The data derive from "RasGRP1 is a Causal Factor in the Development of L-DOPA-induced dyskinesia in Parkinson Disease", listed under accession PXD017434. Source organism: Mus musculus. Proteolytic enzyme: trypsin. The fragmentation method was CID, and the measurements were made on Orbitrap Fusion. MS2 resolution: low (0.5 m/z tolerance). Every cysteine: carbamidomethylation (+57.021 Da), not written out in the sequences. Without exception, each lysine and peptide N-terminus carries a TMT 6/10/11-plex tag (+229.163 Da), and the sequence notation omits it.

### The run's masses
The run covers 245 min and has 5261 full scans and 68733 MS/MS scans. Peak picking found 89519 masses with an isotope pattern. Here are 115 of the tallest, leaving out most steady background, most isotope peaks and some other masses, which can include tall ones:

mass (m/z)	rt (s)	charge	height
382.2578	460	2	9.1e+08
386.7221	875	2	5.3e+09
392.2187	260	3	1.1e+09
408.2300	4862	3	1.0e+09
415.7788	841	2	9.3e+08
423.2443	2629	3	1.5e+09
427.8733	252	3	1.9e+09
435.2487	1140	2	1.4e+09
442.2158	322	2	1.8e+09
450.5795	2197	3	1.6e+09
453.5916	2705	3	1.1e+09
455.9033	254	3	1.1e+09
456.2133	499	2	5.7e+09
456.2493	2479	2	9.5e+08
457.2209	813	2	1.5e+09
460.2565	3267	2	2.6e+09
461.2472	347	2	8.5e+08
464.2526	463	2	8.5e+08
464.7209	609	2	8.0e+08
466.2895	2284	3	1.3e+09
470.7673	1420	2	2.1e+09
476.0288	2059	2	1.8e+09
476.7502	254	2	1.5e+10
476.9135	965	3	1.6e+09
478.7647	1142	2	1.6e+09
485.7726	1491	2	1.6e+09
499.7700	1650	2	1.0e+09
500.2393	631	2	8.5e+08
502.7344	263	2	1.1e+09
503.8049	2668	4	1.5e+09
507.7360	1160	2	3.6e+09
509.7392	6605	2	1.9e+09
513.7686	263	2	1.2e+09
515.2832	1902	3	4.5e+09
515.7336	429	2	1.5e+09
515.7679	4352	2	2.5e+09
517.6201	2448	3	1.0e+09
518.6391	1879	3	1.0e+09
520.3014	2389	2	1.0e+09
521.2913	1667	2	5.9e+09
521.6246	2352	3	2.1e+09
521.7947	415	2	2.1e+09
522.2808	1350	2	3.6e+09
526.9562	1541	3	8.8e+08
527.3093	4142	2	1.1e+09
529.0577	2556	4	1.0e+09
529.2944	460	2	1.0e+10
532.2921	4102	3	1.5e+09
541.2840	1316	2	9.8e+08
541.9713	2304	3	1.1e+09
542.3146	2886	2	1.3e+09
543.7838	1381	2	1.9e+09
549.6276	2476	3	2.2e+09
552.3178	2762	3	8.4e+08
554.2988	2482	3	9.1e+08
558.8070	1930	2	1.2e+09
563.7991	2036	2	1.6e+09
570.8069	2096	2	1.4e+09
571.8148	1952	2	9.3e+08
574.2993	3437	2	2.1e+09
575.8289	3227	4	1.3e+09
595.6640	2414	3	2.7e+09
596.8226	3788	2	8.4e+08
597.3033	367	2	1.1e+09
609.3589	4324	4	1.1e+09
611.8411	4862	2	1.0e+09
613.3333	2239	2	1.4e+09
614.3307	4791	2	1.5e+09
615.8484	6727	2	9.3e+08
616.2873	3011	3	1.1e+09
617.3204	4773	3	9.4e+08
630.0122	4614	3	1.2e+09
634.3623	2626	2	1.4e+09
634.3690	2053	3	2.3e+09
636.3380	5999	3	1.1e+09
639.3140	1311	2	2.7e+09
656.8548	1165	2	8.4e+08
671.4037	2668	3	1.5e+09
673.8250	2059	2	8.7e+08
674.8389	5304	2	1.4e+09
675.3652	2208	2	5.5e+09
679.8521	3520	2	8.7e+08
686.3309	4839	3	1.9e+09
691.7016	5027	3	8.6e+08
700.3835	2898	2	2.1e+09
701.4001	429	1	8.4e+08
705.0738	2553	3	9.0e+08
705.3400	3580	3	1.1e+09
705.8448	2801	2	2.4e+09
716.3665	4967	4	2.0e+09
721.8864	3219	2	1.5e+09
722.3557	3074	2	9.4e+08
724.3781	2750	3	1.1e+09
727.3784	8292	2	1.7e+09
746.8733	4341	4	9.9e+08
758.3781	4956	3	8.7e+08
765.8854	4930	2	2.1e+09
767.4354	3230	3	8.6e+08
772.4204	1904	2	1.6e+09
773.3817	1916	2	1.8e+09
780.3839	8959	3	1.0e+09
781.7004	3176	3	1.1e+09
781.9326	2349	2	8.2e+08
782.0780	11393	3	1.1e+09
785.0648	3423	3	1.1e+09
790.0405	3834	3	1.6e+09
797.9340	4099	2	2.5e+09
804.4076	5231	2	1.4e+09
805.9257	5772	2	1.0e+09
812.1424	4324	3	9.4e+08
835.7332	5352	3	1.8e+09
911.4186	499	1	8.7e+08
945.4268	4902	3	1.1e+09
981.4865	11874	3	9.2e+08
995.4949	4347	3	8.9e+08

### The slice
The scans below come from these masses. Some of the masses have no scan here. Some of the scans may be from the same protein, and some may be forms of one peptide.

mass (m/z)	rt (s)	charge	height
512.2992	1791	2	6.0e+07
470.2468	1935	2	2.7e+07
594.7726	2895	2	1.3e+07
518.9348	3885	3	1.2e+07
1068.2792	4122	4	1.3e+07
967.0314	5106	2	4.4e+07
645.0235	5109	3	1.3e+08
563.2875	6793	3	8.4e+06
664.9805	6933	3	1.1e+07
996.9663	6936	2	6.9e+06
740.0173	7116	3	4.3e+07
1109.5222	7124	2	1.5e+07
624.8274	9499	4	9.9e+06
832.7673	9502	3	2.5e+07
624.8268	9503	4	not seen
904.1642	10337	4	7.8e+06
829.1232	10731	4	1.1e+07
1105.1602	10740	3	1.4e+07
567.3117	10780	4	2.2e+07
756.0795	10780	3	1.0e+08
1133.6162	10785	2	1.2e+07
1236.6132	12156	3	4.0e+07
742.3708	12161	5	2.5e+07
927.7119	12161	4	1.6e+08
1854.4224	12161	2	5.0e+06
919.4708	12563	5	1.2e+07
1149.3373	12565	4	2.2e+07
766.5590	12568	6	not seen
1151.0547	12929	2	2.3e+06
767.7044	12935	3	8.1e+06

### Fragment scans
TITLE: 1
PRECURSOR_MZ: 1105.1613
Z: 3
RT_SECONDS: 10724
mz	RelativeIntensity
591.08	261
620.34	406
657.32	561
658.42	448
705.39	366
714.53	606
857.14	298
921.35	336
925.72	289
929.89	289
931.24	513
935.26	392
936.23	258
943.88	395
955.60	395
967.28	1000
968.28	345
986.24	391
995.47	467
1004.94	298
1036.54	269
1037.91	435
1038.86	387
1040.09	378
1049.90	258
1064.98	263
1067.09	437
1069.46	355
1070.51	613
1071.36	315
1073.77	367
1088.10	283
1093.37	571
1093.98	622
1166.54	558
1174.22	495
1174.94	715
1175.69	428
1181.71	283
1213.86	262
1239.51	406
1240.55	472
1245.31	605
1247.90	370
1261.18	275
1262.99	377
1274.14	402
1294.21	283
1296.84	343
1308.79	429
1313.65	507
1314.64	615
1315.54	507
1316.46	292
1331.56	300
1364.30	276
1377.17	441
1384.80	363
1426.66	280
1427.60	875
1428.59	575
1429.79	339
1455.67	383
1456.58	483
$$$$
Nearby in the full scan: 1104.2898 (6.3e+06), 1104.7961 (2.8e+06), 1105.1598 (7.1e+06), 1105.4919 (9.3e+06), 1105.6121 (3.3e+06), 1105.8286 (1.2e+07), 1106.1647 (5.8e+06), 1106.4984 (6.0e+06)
Rank 1: TS(+79.97)QQNVSNASEGSTWNPFDDDNFSK [50%] or TSQQNVS(+79.97)NASEGSTWNPFDDDNFSK [15%] or T(+79.97)SQQNVSNASEGSTWNPFDDDNFSK [10%] or TSQQNVSNAS(+79.97)EGSTWNPFDDDNFSK [10%]
From: AP2-associated protein kinase 1 (Aak1, Q3UHJ0)
Explained peaks for the leading candidate: y14++ = 929.89, b15++ = 943.88, b6 = 967.28, b6 M+1 = 968.28, b7-H2O = 1036.54, y16++ = 1037.91, b17++ = 1049.90, y7 = 1069.46, b8-H3PO4 = 1070.51, b8-H3PO4 M+1 = 1071.36, y17++ = 1073.77, y19++ = 1174.22, b9 = 1239.51, y9 = 1313.65, b23-H3PO4++ = 1377.17, y10 = 1427.60, y10 M+1 = 1428.59, b11 = 1455.67

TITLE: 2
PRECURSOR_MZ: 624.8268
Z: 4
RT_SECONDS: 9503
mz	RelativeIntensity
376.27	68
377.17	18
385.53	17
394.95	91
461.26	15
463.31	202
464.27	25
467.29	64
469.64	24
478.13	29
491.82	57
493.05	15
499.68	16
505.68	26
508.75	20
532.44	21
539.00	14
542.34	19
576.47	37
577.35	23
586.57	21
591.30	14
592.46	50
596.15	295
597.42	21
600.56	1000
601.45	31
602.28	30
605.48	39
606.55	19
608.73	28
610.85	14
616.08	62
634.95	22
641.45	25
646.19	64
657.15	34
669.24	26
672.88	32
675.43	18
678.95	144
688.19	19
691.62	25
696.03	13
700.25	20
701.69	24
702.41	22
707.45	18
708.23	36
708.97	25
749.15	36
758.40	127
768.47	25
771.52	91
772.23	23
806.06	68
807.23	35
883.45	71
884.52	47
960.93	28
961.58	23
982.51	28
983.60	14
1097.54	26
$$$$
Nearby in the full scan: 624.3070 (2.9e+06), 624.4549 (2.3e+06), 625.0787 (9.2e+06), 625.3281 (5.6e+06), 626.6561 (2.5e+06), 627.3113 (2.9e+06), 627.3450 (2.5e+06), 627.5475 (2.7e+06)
Rank 1: FDLYDVDSKS(+79.97)PDLSK [95%]
From: Copine-5 (Cpne5, Q8JZW4)
Explained peaks: y1 = 376.27, y5++ = 394.95, y2 = 463.31, y3 = 576.47, p-H3PO4++++ = 600.56, b3 = 605.48, b3 M+1 = 606.55, y9-H3PO4++ = 708.97, b4 = 768.47, b9++ = 771.52, b10-H3PO4++ = 806.06, b5 = 883.45, b5 M+1 = 884.52, b12++ = 960.93, b6 = 982.51, b6 M+1 = 983.60, b7 = 1097.54

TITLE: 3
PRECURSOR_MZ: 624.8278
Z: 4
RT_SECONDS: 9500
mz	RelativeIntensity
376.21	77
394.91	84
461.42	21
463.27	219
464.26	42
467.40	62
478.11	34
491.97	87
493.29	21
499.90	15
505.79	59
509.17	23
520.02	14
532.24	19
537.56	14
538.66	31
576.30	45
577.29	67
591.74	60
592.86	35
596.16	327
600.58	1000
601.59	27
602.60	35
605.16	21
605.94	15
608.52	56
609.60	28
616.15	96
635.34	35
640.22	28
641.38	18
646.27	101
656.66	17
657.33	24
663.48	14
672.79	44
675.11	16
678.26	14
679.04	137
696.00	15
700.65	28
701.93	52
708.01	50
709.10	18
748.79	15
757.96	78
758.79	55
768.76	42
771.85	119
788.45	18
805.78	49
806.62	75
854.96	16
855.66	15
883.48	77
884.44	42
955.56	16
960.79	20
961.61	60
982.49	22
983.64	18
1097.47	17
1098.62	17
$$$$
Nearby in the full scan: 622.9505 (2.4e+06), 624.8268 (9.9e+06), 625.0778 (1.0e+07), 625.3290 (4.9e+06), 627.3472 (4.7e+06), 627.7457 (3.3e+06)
The same precursor as scan 2 and at about the same time. The peaks in common include that scan's b5, b6, b7, b9++, y1, y2, y3 and y5++.
Rank 1: FDLYDVDSKS(+79.97)PDLSK [98%]
From: Copine-5 (Cpne5, Q8JZW4)
Explained peaks: y1 = 376.21, y5++ = 394.91, y2 = 463.27, b6++ = 491.97, y3 = 576.30, a3 = 577.29, p-H3PO4++++ = 600.58, y9++ = 757.96, b9++ = 771.85, b10-H3PO4++ = 805.78, b5 = 883.48, b5 M+1 = 884.44, b6 = 982.49, b7 = 1097.47

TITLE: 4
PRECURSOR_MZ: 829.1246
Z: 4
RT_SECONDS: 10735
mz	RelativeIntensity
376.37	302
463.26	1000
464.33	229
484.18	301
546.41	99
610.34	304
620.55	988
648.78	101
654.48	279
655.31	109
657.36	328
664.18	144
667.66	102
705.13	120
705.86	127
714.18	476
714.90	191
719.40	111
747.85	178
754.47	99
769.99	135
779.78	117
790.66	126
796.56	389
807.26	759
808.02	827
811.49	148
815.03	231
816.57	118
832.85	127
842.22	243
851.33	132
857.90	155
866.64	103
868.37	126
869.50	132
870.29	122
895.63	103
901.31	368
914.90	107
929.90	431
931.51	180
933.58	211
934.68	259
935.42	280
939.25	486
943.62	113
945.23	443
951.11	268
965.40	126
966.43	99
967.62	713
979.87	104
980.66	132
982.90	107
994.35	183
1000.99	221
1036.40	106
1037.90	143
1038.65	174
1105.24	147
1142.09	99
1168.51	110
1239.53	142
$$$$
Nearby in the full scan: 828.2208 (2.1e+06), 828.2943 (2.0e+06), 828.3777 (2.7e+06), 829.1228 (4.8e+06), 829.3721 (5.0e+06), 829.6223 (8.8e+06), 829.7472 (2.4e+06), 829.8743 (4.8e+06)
Rank 1: TS(+79.97)QQNVSNASEGSTWNPFDDDNFSK [75%] or T(+79.97)SQQNVSNASEGSTWNPFDDDNFSK [20%]
From: AP2-associated protein kinase 1 (Aak1, Q3UHJ0)
Explained peaks for the leading candidate: y1 = 376.37, y2 = 463.26, y2 M+1 = 464.33, y3 = 610.34, y9++ = 657.36, b4 = 754.47, b5-NH3 or b14++ = 851.33, y12++ = 857.90, b5 = 868.37, b6-H3PO4 = 869.50, y13++ = 901.31, y14++ = 929.90, b6 = 967.62, y15++ = 994.35, b7-H2O = 1036.40, y16++ = 1037.90, b8 = 1168.51, b9 = 1239.53

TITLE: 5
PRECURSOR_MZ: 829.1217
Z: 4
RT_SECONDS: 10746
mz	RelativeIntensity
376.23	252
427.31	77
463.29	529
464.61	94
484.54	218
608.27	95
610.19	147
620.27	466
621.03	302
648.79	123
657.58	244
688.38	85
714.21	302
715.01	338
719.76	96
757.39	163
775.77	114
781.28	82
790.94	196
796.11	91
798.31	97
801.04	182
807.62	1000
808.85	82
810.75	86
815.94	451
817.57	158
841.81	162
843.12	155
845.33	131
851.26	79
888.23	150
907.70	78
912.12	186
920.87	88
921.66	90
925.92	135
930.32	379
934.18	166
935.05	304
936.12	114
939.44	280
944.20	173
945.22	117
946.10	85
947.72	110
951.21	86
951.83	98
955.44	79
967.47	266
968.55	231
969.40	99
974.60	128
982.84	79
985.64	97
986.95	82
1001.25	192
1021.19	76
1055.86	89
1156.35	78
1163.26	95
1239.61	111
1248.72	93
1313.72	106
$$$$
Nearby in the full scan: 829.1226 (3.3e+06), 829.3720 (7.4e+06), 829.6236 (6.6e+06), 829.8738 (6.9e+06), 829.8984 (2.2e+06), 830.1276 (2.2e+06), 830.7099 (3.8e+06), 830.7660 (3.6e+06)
Rank 1: TSQQNVSNASEGS(+79.97)TWNPFDDDNFSK [25%] or TS(+79.97)QQNVSNASEGSTWNPFDDDNFSK [25%] or T(+79.97)SQQNVSNASEGSTWNPFDDDNFSK [25%] or TSQQNVSNASEGST(+79.97)WNPFDDDNFSK [10%]
From: AP2-associated protein kinase 1 (Aak1, Q3UHJ0), if the peptide is right
Explained peaks for the leading candidate: y1 = 376.23, y2 = 463.29, y3 = 610.19, y10++ = 714.21, y11++ = 807.62, b14++ = 851.26, b15-H2O++ = 935.05, b15++ = 944.20, b7 = 974.60, y15-H3PO4++ = 985.64, y9 = 1313.72

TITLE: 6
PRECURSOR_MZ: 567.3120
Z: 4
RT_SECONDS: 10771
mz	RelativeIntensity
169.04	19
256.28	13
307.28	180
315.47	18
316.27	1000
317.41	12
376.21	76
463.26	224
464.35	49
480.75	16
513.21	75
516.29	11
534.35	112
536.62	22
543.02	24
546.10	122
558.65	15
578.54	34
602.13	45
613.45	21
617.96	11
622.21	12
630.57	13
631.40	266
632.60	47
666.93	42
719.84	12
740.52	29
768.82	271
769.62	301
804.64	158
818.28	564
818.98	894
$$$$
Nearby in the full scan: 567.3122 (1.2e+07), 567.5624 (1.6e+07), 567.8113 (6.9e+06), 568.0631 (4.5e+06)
Rank 1: ILSDVTHS(+79.97)AVFGVPASK [60%] or ILSDVT(+79.97)HSAVFGVPASK [25%] or ILS(+79.97)DVTHSAVFGVPASK [15%]
From: AP2-associated protein kinase 1 (Aak1, Q3UHJ0)
Explained peaks for the leading candidate: y4-H2O++ = 307.28, y4++ = 316.27, y1 = 376.21, y2 = 463.26, y2 M+1 = 464.35, y3 = 534.35, y4-H2O = 613.45, y4 = 631.40, y4 M+1 = 632.60, b10++ = 666.93, b11++ = 740.52, b12++ = 768.82, b13-H3PO4++ = 769.62, y13++ = 804.64, b13++ or b14-H3PO4++ = 818.28

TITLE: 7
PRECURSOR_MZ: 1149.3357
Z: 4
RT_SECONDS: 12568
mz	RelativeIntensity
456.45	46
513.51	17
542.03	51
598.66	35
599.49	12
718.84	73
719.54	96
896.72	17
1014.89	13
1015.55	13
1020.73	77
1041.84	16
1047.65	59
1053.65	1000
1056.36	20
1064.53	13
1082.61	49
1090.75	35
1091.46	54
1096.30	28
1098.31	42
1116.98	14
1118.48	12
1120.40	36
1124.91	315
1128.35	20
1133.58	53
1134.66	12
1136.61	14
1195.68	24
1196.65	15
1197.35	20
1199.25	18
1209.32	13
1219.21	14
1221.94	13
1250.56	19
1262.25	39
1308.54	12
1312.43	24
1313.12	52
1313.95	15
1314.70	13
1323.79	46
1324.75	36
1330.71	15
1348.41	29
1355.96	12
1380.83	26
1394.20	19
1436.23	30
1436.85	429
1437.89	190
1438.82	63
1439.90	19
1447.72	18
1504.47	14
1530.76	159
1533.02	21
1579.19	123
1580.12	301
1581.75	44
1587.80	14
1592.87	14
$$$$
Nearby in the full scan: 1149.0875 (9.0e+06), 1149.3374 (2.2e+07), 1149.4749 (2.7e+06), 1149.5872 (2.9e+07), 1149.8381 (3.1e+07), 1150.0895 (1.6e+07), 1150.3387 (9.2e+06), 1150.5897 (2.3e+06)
Rank 1: IIPTLEEGLQLPS(+79.97)PTATSQLPLESDAVECLNYQHYK with an M+1 precursor [40%] or IIPTLEEGLQLPSPTATSQLPLESDAVECLNYQHY(+79.97)K with an M+1 precursor [10%] or IIPTLEEGLQLPSPT(+79.97)ATSQLPLESDAVECLNYQHYK with an M+1 precursor [10%] or IIPTLEEGLQLPSPTATSQLPLESDAVECLNY(+79.97)QHYK with an M+1 precursor [10%]
From: Heterogeneous nuclear ribonucleoprotein K (Hnrnpk, P61979), if the peptide is right
Explained peaks for the leading candidate: b2 = 456.45, y25+++ = 1053.65, b8 = 1082.61, y16++ = 1098.31, p-H3PO4++++ = 1124.91, b9 = 1195.68, b9 M+1 = 1196.65, y19++ = 1262.25, b10 = 1323.79, b10 M+1 = 1324.75, y21++ = 1348.41, b11 = 1436.85, b11 M+1 = 1437.89, y24++ = 1530.76, y25++ = 1579.19

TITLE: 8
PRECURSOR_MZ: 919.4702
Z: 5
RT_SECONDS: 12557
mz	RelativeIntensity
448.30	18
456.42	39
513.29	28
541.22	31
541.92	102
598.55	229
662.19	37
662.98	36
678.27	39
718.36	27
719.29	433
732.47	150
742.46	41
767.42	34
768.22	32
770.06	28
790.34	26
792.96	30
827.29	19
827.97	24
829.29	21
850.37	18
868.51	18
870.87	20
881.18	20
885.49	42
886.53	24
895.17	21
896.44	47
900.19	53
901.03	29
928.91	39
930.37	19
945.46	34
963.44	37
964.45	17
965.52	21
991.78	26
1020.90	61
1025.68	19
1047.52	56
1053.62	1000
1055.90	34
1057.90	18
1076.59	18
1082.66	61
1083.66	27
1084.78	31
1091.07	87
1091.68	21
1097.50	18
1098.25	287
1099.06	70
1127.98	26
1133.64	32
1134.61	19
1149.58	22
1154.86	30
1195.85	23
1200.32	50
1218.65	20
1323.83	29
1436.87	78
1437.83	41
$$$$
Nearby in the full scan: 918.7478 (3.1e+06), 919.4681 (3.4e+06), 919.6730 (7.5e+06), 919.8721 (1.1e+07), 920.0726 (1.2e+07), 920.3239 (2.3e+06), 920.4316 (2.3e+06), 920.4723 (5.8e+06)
Rank 1: IIPTLEEGLQLPS(+79.97)PTATSQLPLESDAVECLNYQHYK [80%] or IIPTLEEGLQLPSPTATS(+79.97)QLPLESDAVECLNYQHYK [10%] or IIPTLEEGLQLPSPT(+79.97)ATSQLPLESDAVECLNYQHYK [5%]
From: Heterogeneous nuclear ribonucleoprotein K (Hnrnpk, P61979)
Explained peaks for the leading candidate: b2 = 456.42, b11++ = 719.29, b6 = 896.44, y25+++ = 1053.62, b8 = 1082.66, b8 M+1 = 1083.66, y26+++ = 1091.07, y16++ = 1098.25, b9 = 1195.85, b10 = 1323.83, b11 = 1436.87, b11 M+1 = 1437.83

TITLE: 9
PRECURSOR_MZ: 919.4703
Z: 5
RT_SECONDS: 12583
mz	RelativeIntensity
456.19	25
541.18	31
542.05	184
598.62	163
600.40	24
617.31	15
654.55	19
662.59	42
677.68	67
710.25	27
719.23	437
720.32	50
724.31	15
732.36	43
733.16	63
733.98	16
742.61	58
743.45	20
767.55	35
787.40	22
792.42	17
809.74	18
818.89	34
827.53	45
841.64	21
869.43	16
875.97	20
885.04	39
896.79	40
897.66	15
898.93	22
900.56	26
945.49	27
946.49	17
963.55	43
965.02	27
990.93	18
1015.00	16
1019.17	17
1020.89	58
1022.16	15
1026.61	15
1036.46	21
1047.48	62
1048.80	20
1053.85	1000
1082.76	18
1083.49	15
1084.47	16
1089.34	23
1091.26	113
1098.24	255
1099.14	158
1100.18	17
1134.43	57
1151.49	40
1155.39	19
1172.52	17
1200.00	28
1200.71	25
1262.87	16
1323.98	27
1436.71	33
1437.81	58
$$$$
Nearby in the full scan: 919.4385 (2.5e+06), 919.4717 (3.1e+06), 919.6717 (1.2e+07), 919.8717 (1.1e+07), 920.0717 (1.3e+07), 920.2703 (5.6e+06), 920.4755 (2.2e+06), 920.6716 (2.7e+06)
Rank 1: IIPTLEEGLQLPS(+79.97)PTATSQLPLESDAVECLNYQHYK [50%] or IIPTLEEGLQLPSPTATS(+79.97)QLPLESDAVECLNYQHYK [25%] or IIPTLEEGLQLPSPTAT(+79.97)SQLPLESDAVECLNYQHYK [15%] or IIPTLEEGLQLPSPT(+79.97)ATSQLPLESDAVECLNYQHYK [5%]
From: Heterogeneous nuclear ribonucleoprotein K (Hnrnpk, P61979)
Explained peaks for the leading candidate: b2 = 456.19, b9++ = 598.62, b11++ = 719.23, y9++ = 742.61, b5 = 767.55, y4-NH3 = 787.40, y11++ = 827.53, y12++ = 885.04, y26+++ = 1091.26, y16++ = 1098.24, b10 = 1323.98, b11 = 1436.71

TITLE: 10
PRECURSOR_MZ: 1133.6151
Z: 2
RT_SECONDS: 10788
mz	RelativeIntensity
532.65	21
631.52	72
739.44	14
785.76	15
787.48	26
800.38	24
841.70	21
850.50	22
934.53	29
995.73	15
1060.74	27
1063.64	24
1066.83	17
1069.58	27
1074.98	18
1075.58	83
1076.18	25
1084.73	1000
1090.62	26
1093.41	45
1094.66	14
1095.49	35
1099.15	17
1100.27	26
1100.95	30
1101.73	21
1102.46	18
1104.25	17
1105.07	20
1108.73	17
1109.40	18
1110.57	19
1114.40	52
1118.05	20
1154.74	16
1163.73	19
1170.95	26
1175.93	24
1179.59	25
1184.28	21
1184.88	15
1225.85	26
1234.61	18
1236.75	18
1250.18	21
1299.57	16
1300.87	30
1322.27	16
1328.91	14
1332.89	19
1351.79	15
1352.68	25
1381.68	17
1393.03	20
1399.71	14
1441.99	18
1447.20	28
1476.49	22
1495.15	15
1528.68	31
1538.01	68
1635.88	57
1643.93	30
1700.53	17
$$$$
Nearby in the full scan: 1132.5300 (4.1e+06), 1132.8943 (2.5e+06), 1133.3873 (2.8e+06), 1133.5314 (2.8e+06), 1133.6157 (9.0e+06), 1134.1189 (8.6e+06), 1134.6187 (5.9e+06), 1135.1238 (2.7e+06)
Rank 1: ILS(+79.97)DVTHSAVFGVPASK [95%]
From: AP2-associated protein kinase 1 (Aak1, Q3UHJ0)
Explained peaks: y4 = 631.52, b5-H3PO4 = 739.44, y6 = 787.48, y7 = 934.53, b7 = 1075.58, p-H3PO4++ = 1084.73, b13-H3PO4 = 1538.01, b13 = 1635.88, y14 = 1643.93

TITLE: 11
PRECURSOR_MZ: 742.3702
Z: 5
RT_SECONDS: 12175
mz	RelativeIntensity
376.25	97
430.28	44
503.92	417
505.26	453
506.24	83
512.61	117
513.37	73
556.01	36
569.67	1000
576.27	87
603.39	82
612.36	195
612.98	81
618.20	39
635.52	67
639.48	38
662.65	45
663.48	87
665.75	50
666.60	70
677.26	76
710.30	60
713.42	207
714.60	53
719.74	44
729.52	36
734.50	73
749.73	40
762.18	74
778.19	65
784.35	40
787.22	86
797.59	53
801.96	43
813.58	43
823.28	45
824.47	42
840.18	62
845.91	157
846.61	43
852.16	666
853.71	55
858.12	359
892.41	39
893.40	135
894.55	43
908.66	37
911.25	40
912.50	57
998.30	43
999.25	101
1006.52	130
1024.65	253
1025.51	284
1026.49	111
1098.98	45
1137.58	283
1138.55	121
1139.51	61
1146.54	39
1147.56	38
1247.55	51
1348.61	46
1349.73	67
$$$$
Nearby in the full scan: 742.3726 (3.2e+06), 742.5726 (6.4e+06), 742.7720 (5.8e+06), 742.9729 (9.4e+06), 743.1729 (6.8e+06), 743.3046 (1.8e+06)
Rank 1: LGGS(+79.97)AESLIPGFQPTQGDAFTTPSFSAGTAEK [85%]
From: AP2-associated protein kinase 1 (Aak1, Q3UHJ0)
Explained peaks: y1 = 376.25, y2 = 505.26, y2 M+1 = 506.24, y3 = 576.27, y10++ = 612.36, y12++ = 713.42, y5 = 734.50, y13++ = 787.22, y7 = 892.41, b7-H2O = 893.40, b7-H2O M+1 = 894.55, y16++ = 908.66, b7 = 911.25, b8-H2O = 1006.52, b9 = 1137.58, b9 M+1 = 1138.55

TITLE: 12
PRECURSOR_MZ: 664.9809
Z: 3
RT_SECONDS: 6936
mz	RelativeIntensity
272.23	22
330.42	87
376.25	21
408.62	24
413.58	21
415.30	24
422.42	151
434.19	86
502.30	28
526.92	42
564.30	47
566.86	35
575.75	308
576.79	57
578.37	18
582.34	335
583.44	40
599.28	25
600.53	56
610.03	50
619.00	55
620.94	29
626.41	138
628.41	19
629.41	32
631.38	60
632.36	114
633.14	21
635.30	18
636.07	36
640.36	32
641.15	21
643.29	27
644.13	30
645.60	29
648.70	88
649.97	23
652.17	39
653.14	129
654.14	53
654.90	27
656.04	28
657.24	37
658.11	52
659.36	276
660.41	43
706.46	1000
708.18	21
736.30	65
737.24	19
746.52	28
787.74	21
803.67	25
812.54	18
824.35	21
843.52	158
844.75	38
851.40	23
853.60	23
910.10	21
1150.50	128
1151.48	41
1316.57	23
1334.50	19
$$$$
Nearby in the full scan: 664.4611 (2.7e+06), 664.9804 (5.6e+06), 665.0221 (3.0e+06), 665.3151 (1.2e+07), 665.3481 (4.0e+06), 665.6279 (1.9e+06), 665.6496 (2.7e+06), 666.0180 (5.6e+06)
Rank 1: GFPQPSPSDDPSLS(+79.97)PR [85%] or GFPQPSPSDDPS(+79.97)LSPR [10%]
From: Protein phosphatase 1 regulatory subunit 14A (Ppp1r14a, Q91VC7)
Explained peaks for the leading candidate: y2 = 272.23, b4++ = 330.42, b6++ = 422.42, b2 = 434.19, y10-H3PO4++ = 526.92, y10++ = 575.75, b10++ = 629.41, a4 = 631.38, p-H3PO4+++ = 632.36, b4 = 659.36, b4 M+1 = 660.41, y6 = 736.30, y6 M+1 = 737.24, b6 = 843.52, y7 = 851.40, b15++ = 910.10, y10 = 1150.50, y10 M+1 = 1151.48, y12-H2O = 1316.57, y12 = 1334.50

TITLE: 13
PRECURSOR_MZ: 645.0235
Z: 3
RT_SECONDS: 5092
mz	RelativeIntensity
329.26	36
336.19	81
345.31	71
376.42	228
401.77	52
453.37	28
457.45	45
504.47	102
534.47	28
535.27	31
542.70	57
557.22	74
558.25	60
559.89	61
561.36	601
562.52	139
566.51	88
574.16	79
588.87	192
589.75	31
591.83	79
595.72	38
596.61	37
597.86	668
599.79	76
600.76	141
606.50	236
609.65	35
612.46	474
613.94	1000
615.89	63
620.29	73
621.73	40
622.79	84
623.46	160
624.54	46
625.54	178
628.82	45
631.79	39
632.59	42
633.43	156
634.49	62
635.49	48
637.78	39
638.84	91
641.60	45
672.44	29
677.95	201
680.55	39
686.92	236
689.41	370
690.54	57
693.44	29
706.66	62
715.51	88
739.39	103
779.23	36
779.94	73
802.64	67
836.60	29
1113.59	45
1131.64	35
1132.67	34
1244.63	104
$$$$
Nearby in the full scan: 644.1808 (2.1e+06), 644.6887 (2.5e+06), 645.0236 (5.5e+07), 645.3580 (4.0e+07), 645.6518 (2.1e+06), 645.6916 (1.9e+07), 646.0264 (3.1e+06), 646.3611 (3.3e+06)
Rank 1: VQTT(+79.97)PPPTIQGQK [90%] or VQT(+79.97)TPPPTIQGQK [5%]
From: AP2-associated protein kinase 1 (Aak1, Q3UHJ0)
Explained peaks for the leading candidate: b1 = 329.26, y1 = 376.42, y5++ = 401.77, b2 = 457.45, y2 = 504.47, y3 = 561.36, y3 M+1 = 562.52, b8++ = 566.51, y9-H2O++ = 588.87, y9++ = 597.86, p-H3PO4+++ = 612.46, b9-H2O++ = 613.94, b9++ = 622.79, y4-NH3 = 672.44, b10-H2O++ = 677.95, b10++ = 686.92, y4 = 689.41, y4 M+1 = 690.54, b11++ = 715.51, b4 = 739.39, y5 = 802.64, b8-H2O = 1113.59, b8 = 1131.64, b9 = 1244.63

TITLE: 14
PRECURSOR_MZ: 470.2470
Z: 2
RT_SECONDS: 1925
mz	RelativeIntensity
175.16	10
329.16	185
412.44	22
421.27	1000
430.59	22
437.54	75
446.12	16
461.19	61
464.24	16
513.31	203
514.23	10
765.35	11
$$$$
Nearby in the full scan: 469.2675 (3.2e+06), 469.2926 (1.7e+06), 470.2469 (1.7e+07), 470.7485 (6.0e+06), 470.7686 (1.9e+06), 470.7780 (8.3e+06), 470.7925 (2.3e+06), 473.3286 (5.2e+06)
Rank 1: no reliable match

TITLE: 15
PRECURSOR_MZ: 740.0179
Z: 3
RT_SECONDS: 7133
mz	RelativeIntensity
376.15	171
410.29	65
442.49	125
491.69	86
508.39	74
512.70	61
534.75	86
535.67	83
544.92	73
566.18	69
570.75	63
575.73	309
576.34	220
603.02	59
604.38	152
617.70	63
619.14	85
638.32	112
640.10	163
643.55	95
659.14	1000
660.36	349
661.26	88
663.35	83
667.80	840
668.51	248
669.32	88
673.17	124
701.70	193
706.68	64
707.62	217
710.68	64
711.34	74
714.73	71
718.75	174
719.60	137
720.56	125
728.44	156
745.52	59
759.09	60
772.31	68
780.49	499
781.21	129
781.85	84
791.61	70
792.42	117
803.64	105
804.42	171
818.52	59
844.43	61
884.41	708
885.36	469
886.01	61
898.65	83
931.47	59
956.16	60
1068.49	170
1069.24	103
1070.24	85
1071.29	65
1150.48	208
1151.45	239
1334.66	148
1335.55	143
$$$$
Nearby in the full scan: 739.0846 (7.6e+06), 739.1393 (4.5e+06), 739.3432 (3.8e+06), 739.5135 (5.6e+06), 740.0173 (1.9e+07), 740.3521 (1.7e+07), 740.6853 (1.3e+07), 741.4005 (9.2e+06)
Rank 1: QPGFPQPSPSDDPSLS(+79.97)PR [50%] or QPGFPQPSPS(+79.97)DDPSLSPR [25%] or QPGFPQPSPSDDPS(+79.97)LSPR [15%]
From: Protein phosphatase 1 regulatory subunit 14A (Ppp1r14a, Q91VC7)
Explained peaks for the leading candidate: y10++ = 575.73, b10-H2O++ = 617.70, y11++ or y12-H3PO4++ = 619.14, y6-H3PO4 = 638.32, b4 = 659.14, y12++ = 667.80, p-H3PO4+++ = 707.62, a5 = 728.44, y14++ = 780.49, b6 = 884.41, b6 M+1 = 885.36, b8 = 1068.49, y10 = 1150.48, y12 = 1334.66, y12 M+1 = 1335.55

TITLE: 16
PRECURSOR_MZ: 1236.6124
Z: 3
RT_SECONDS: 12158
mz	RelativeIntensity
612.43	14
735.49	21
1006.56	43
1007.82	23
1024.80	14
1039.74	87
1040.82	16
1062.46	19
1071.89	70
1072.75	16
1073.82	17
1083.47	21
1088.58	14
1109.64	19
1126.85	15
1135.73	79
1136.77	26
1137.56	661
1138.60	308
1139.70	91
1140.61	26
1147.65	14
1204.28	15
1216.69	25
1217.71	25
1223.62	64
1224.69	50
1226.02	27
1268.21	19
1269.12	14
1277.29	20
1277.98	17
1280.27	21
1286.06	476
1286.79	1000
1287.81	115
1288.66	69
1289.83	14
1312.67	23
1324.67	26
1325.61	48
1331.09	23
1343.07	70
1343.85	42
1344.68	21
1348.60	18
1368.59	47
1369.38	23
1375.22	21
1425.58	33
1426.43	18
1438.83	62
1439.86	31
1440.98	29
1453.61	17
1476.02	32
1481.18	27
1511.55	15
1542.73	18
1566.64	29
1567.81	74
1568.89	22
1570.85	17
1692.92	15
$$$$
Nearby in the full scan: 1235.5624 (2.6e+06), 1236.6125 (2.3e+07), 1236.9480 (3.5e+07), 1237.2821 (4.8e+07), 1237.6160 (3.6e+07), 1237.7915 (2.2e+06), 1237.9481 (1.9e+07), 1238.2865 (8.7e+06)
Rank 1: LGGS(+79.97)AESLIPGFQPTQGDAFTTPSFSAGTAEK [65%] or LGGSAES(+79.97)LIPGFQPTQGDAFTTPSFSAGTAEK [20%]
From: AP2-associated protein kinase 1 (Aak1, Q3UHJ0)
Explained peaks for the leading candidate: b8-H2O = 1006.56, y8 = 1039.74, y8 M+1 = 1040.82, y20++ = 1135.73, b9 = 1137.56, b9 M+1 = 1138.60, b10-H2O = 1216.69, y10 = 1223.62, y10 M+1 = 1224.69, y23++ or b24-H3PO4++ = 1286.06, y11 = 1324.67, y12 = 1425.58, y12 M+1 = 1426.43

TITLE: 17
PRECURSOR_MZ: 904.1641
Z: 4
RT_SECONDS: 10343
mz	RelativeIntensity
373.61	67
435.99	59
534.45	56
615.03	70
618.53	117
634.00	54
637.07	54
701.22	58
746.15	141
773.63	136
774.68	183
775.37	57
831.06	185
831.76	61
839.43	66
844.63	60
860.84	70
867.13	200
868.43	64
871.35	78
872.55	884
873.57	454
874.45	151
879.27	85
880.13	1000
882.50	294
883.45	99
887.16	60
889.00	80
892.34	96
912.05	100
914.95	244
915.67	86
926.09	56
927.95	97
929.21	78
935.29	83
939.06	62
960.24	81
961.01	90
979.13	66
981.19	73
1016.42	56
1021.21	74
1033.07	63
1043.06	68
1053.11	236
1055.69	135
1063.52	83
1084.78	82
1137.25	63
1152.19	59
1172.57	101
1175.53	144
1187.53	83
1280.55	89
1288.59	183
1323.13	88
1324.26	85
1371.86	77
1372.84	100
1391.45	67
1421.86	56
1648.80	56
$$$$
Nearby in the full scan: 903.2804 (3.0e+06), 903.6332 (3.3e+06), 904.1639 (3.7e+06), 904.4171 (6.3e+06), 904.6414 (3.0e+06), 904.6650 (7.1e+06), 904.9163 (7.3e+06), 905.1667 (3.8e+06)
Rank 1: ATIEEVPS(+79.97)EDEGEDAADGVEDLDHYELK [90%]
From: Expressed sequence AA414768 (AA414768, A0ABJ3HP67)
Explained peaks: y3 = 618.53, b5 = 773.63, y12++ = 831.76, a6 = 844.63, y13++ = 867.13, b6 = 872.55, b6 M+1 = 873.57, p-H3PO4++++ = 880.13, y21+++ or y22-H3PO4+++ = 882.50, b15-H3PO4++ = 892.34, y22+++ = 914.95, b16-H3PO4++ = 927.95, y15++ = 960.24, y17++ = 1053.11, y19++ = 1175.53, y21++ = 1323.13, y22++ = 1371.86, y9-H2O = 1372.84

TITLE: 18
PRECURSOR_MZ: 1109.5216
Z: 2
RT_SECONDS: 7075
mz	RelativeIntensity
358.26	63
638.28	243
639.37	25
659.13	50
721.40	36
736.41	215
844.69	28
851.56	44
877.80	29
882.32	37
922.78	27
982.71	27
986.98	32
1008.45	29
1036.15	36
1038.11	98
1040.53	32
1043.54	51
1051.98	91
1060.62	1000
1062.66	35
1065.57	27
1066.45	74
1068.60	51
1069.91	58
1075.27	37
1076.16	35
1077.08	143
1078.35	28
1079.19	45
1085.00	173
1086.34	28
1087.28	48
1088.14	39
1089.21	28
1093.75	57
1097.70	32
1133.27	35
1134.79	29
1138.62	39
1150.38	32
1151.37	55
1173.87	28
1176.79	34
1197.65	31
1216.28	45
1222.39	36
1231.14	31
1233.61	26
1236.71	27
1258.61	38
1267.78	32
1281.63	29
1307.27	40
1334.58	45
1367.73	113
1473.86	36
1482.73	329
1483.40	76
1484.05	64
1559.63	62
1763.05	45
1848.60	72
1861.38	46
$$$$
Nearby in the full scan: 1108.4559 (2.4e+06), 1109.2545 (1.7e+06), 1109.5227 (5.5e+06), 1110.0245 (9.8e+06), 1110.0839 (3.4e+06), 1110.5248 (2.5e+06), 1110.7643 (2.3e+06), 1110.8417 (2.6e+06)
Relative to scan 12, the neutral mass is about 225.11 Da heavier. Shared peaks include that scan's y6 and y12. Shifted by that mass: that scan's b6 to 1068.60 (b8 here).
Rank 1: QPGFPQPSPSDDPSLS(+79.97)PR [85%] or QPGFPQPSPSDDPS(+79.97)LSPR [15%]
From: Protein phosphatase 1 regulatory subunit 14A (Ppp1r14a, Q91VC7)
Explained peaks for the leading candidate: b1 = 358.26, y6-H3PO4 = 638.28, y6 = 736.41, a8 = 1040.53, p-H3PO4++ = 1060.62, b8 = 1068.60, y12-H3PO4 = 1236.71, y12 = 1334.58, b11 = 1367.73, b12 = 1482.73, y14 = 1559.63

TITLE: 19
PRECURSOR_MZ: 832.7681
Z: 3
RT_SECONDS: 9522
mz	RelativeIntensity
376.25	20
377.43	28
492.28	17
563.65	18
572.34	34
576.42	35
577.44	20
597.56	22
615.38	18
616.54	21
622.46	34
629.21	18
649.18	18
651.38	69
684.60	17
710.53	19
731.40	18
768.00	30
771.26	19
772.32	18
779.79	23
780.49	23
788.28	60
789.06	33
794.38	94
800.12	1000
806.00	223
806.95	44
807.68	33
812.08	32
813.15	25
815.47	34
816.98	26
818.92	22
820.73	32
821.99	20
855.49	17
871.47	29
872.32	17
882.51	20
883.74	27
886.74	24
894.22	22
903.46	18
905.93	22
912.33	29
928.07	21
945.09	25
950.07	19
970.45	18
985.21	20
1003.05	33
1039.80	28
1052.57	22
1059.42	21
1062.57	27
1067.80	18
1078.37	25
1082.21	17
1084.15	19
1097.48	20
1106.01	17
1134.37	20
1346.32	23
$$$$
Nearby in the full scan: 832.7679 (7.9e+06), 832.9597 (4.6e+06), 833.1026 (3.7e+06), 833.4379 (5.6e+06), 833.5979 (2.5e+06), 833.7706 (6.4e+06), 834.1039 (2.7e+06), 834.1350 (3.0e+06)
Rank 1: FDLYDVDSKS(+79.97)PDLSK [85%] or FDLYDVDS(+79.97)KSPDLSK [10%]
From: Copine-5 (Cpne5, Q8JZW4)
Explained peaks for the leading candidate: y1 = 376.25, b1 = 377.43, y3 = 576.42, y8-H3PO4++ = 651.38, p-H3PO4+++ = 800.12, b10-H3PO4++ = 806.00, y10++ = 807.68, b12-H3PO4++ = 912.33, y13++ = 1003.05

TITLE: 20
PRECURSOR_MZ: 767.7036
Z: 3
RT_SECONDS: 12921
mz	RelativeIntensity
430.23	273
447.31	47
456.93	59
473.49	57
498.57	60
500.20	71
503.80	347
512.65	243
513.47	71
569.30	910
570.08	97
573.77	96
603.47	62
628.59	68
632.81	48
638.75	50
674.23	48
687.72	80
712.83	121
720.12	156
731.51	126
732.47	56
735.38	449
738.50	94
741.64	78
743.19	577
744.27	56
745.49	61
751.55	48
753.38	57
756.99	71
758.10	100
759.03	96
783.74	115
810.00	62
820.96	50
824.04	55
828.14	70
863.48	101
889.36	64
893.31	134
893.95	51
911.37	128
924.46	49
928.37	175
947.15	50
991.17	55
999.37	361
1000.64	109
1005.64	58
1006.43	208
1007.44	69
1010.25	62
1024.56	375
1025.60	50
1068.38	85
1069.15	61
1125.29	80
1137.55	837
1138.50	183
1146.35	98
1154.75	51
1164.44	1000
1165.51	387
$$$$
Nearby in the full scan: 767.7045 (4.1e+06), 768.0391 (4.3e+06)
Rank 1: LGGS(+79.97)AESLIPGFQPTQGDAF [85%] or LGGSAES(+79.97)LIPGFQPTQGDAF [5%]
From: AP2-associated protein kinase 1 (Aak1, Q3UHJ0)
Explained peaks for the leading candidate: b10-H3PO4++ or b9++ = 569.30, b12++ = 720.12, b14-H3PO4++ or b13++ = 783.74, y8 = 863.48, b7-H2O = 893.31, b7 = 911.37, b16++ = 947.15, b8-H2O = 1006.43, b8-H2O M+1 = 1007.44, b8 = 1024.56, b8 M+1 = 1025.60, b19++ = 1068.38, b9 = 1137.55, b9 M+1 = 1138.50, y11 = 1164.44, y11 M+1 = 1165.51

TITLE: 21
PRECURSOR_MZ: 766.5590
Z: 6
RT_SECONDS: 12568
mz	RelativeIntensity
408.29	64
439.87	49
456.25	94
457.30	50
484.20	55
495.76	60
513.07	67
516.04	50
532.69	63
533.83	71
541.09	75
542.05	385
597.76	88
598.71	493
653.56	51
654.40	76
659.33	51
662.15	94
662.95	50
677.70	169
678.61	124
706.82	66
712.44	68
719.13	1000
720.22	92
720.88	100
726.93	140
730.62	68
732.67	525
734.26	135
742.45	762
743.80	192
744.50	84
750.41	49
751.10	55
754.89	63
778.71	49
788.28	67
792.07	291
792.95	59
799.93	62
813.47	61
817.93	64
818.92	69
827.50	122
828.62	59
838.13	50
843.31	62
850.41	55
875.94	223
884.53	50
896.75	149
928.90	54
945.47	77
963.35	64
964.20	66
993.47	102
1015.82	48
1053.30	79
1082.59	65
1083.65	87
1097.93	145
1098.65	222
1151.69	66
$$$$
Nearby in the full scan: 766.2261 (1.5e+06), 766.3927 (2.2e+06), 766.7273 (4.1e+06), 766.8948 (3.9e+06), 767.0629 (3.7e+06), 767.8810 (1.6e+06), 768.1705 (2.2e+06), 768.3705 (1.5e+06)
Rank 1: IIPTLEEGLQLPS(+79.97)PTATSQLPLESDAVECLNYQHYK with an M+1 precursor [50%] or IIPTLEEGLQLPSPTATS(+79.97)QLPLESDAVECLNYQHYK with an M+1 precursor [20%] or IIPTLEEGLQLPSPTAT(+79.97)SQLPLESDAVECLNYQHYK with an M+1 precursor [10%] or IIPTLEEGLQLPSPT(+79.97)ATSQLPLESDAVECLNYQHYK with an M+1 precursor [5%]
From: Heterogeneous nuclear ribonucleoprotein K (Hnrnpk, P61979)
Explained peaks for the leading candidate: b2 = 456.25, y7++ = 597.76, b9++ = 598.71, b4 = 654.40, b11++ = 719.13, y9++ = 742.45, y10++ = 792.07, y11++ = 827.50, b6 = 896.75, b8 = 1082.59

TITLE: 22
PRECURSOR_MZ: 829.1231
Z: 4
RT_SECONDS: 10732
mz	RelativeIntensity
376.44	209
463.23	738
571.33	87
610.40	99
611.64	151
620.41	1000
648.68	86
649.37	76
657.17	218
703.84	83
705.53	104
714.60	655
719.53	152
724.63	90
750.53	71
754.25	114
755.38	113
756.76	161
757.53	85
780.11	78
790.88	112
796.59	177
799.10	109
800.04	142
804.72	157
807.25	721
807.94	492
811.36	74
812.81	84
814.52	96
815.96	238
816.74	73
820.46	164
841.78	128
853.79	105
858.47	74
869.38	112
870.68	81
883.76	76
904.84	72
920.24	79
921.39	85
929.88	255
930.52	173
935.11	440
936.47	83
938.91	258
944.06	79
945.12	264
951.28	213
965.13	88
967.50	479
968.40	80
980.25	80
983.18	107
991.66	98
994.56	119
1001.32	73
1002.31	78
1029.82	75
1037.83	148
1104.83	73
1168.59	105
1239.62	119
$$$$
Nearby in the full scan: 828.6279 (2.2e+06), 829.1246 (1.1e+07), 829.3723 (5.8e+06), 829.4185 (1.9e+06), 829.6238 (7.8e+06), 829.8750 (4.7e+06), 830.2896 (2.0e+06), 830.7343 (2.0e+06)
Rank 1: TS(+79.97)QQNVSNASEGSTWNPFDDDNFSK [70%] or T(+79.97)SQQNVSNASEGSTWNPFDDDNFSK [20%] or TSQQNVS(+79.97)NASEGSTWNPFDDDNFSK [10%]
From: AP2-associated protein kinase 1 (Aak1, Q3UHJ0)
Explained peaks for the leading candidate: y1 = 376.44, y2 = 463.23, y3 = 610.40, b9++ = 620.41, y10++ = 714.60, y4 = 724.63, b4 = 754.25, b12++ = 756.76, p-H3PO4++++ = 804.72, y11++ = 807.25, y14++ = 929.88, b15-H2O++ = 935.11, y6-H2O = 936.47, b15++ = 944.06, b6 = 967.50, b6 M+1 = 968.40, y15++ = 994.56, b8 = 1168.59, b9 = 1239.62

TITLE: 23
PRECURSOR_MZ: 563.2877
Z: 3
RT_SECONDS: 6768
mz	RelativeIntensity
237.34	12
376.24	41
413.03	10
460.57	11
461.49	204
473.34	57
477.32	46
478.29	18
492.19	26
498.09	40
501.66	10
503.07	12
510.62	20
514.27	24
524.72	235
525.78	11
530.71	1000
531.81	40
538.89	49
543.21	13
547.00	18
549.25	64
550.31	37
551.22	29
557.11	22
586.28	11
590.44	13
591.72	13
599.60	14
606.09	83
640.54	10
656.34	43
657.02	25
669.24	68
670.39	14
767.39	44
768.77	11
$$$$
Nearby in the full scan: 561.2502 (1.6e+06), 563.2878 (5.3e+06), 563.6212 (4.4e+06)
Rank 1: VGSLT(+79.97)PPSS(+79.97)PK [90%]
From: AP2-associated protein kinase 1 (Aak1, Q3UHJ0)
Explained peaks: y1 = 376.24, y6++ = 461.49, b8++ = 524.72, p-H3PO4+++ = 530.71, b10++ = 657.02, b5 = 767.39

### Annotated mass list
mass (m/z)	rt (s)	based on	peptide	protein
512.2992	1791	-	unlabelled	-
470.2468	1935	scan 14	unlabelled	-
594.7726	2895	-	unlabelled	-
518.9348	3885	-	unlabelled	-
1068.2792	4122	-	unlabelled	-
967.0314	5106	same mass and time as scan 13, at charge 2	VQTT(+79.97)PPPTIQGQK (site uncertain)	Aak1
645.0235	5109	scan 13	VQTT(+79.97)PPPTIQGQK (site uncertain)	Aak1
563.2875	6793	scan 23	VGSLT(+79.97)PPSS(+79.97)PK	Aak1
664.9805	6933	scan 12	GFPQPSPSDDPSLS(+79.97)PR (site uncertain)	Ppp1r14a
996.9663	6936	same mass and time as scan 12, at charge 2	GFPQPSPSDDPSLS(+79.97)PR (site uncertain)	Ppp1r14a
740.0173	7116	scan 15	QPGFPQPSPSDDPSLS(+79.97)PR (site uncertain)	Ppp1r14a
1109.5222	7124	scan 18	QPGFPQPSPSDDPSLS(+79.97)PR (site uncertain)	Ppp1r14a
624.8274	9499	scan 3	FDLYDVDSKS(+79.97)PDLSK	Cpne5
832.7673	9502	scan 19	FDLYDVDSKS(+79.97)PDLSK (site uncertain)	Cpne5
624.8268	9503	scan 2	FDLYDVDSKS(+79.97)PDLSK	Cpne5
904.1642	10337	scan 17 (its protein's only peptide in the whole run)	ATIEEVPS(+79.97)EDEGEDAADGVEDLDHYELK	Expressed sequence AA414768 (A0ABJ3HP67) (rests on one peptide)
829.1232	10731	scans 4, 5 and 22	TS(+79.97)QQNVSNASEGSTWNPFDDDNFSK (site uncertain)	Aak1
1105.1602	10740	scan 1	TS(+79.97)QQNVSNASEGSTWNPFDDDNFSK (site uncertain)	Aak1
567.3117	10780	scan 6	ILSDVTHS(+79.97)AVFGVPASK (site uncertain)	Aak1
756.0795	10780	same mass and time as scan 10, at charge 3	ILS(+79.97)DVTHSAVFGVPASK	Aak1
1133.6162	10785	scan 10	ILS(+79.97)DVTHSAVFGVPASK	Aak1
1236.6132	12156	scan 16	LGGS(+79.97)AESLIPGFQPTQGDAFTTPSFSAGTAEK (site uncertain)	Aak1
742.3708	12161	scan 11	LGGS(+79.97)AESLIPGFQPTQGDAFTTPSFSAGTAEK	Aak1
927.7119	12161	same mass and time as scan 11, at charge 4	LGGS(+79.97)AESLIPGFQPTQGDAFTTPSFSAGTAEK	Aak1
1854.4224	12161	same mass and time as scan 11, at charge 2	LGGS(+79.97)AESLIPGFQPTQGDAFTTPSFSAGTAEK	Aak1
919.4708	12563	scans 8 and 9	IIPTLEEGLQLPS(+79.97)PTATSQLPLESDAVECLNYQHYK (site uncertain)	Hnrnpk
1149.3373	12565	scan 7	IIPTLEEGLQLPS(+79.97)PTATSQLPLESDAVECLNYQHYK with an M+1 precursor (only a guess)	Hnrnpk, if the peptide is right
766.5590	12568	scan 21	IIPTLEEGLQLPS(+79.97)PTATSQLPLESDAVECLNYQHYK with an M+1 precursor (site uncertain)	Hnrnpk
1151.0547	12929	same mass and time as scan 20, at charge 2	LGGS(+79.97)AESLIPGFQPTQGDAF (site uncertain)	Aak1
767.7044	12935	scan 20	LGGS(+79.97)AESLIPGFQPTQGDAF (site uncertain)	Aak1

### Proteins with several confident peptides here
- Scans 1, 4, 6, 10, 11, 13, 16, 20, 22 and 23: 6 peptides of AP2-associated protein kinase 1 (Aak1, Q3UHJ0). These scans cover residues 601-624, 633-649, 679-703 and 726-757 of its 959 residues. Scan 5 may belong here too.
- Scans 12, 15 and 18: 2 peptides of Protein phosphatase 1 regulatory subunit 14A (Ppp1r14a, Q91VC7). These scans cover residues 121-138 of its 147 residues.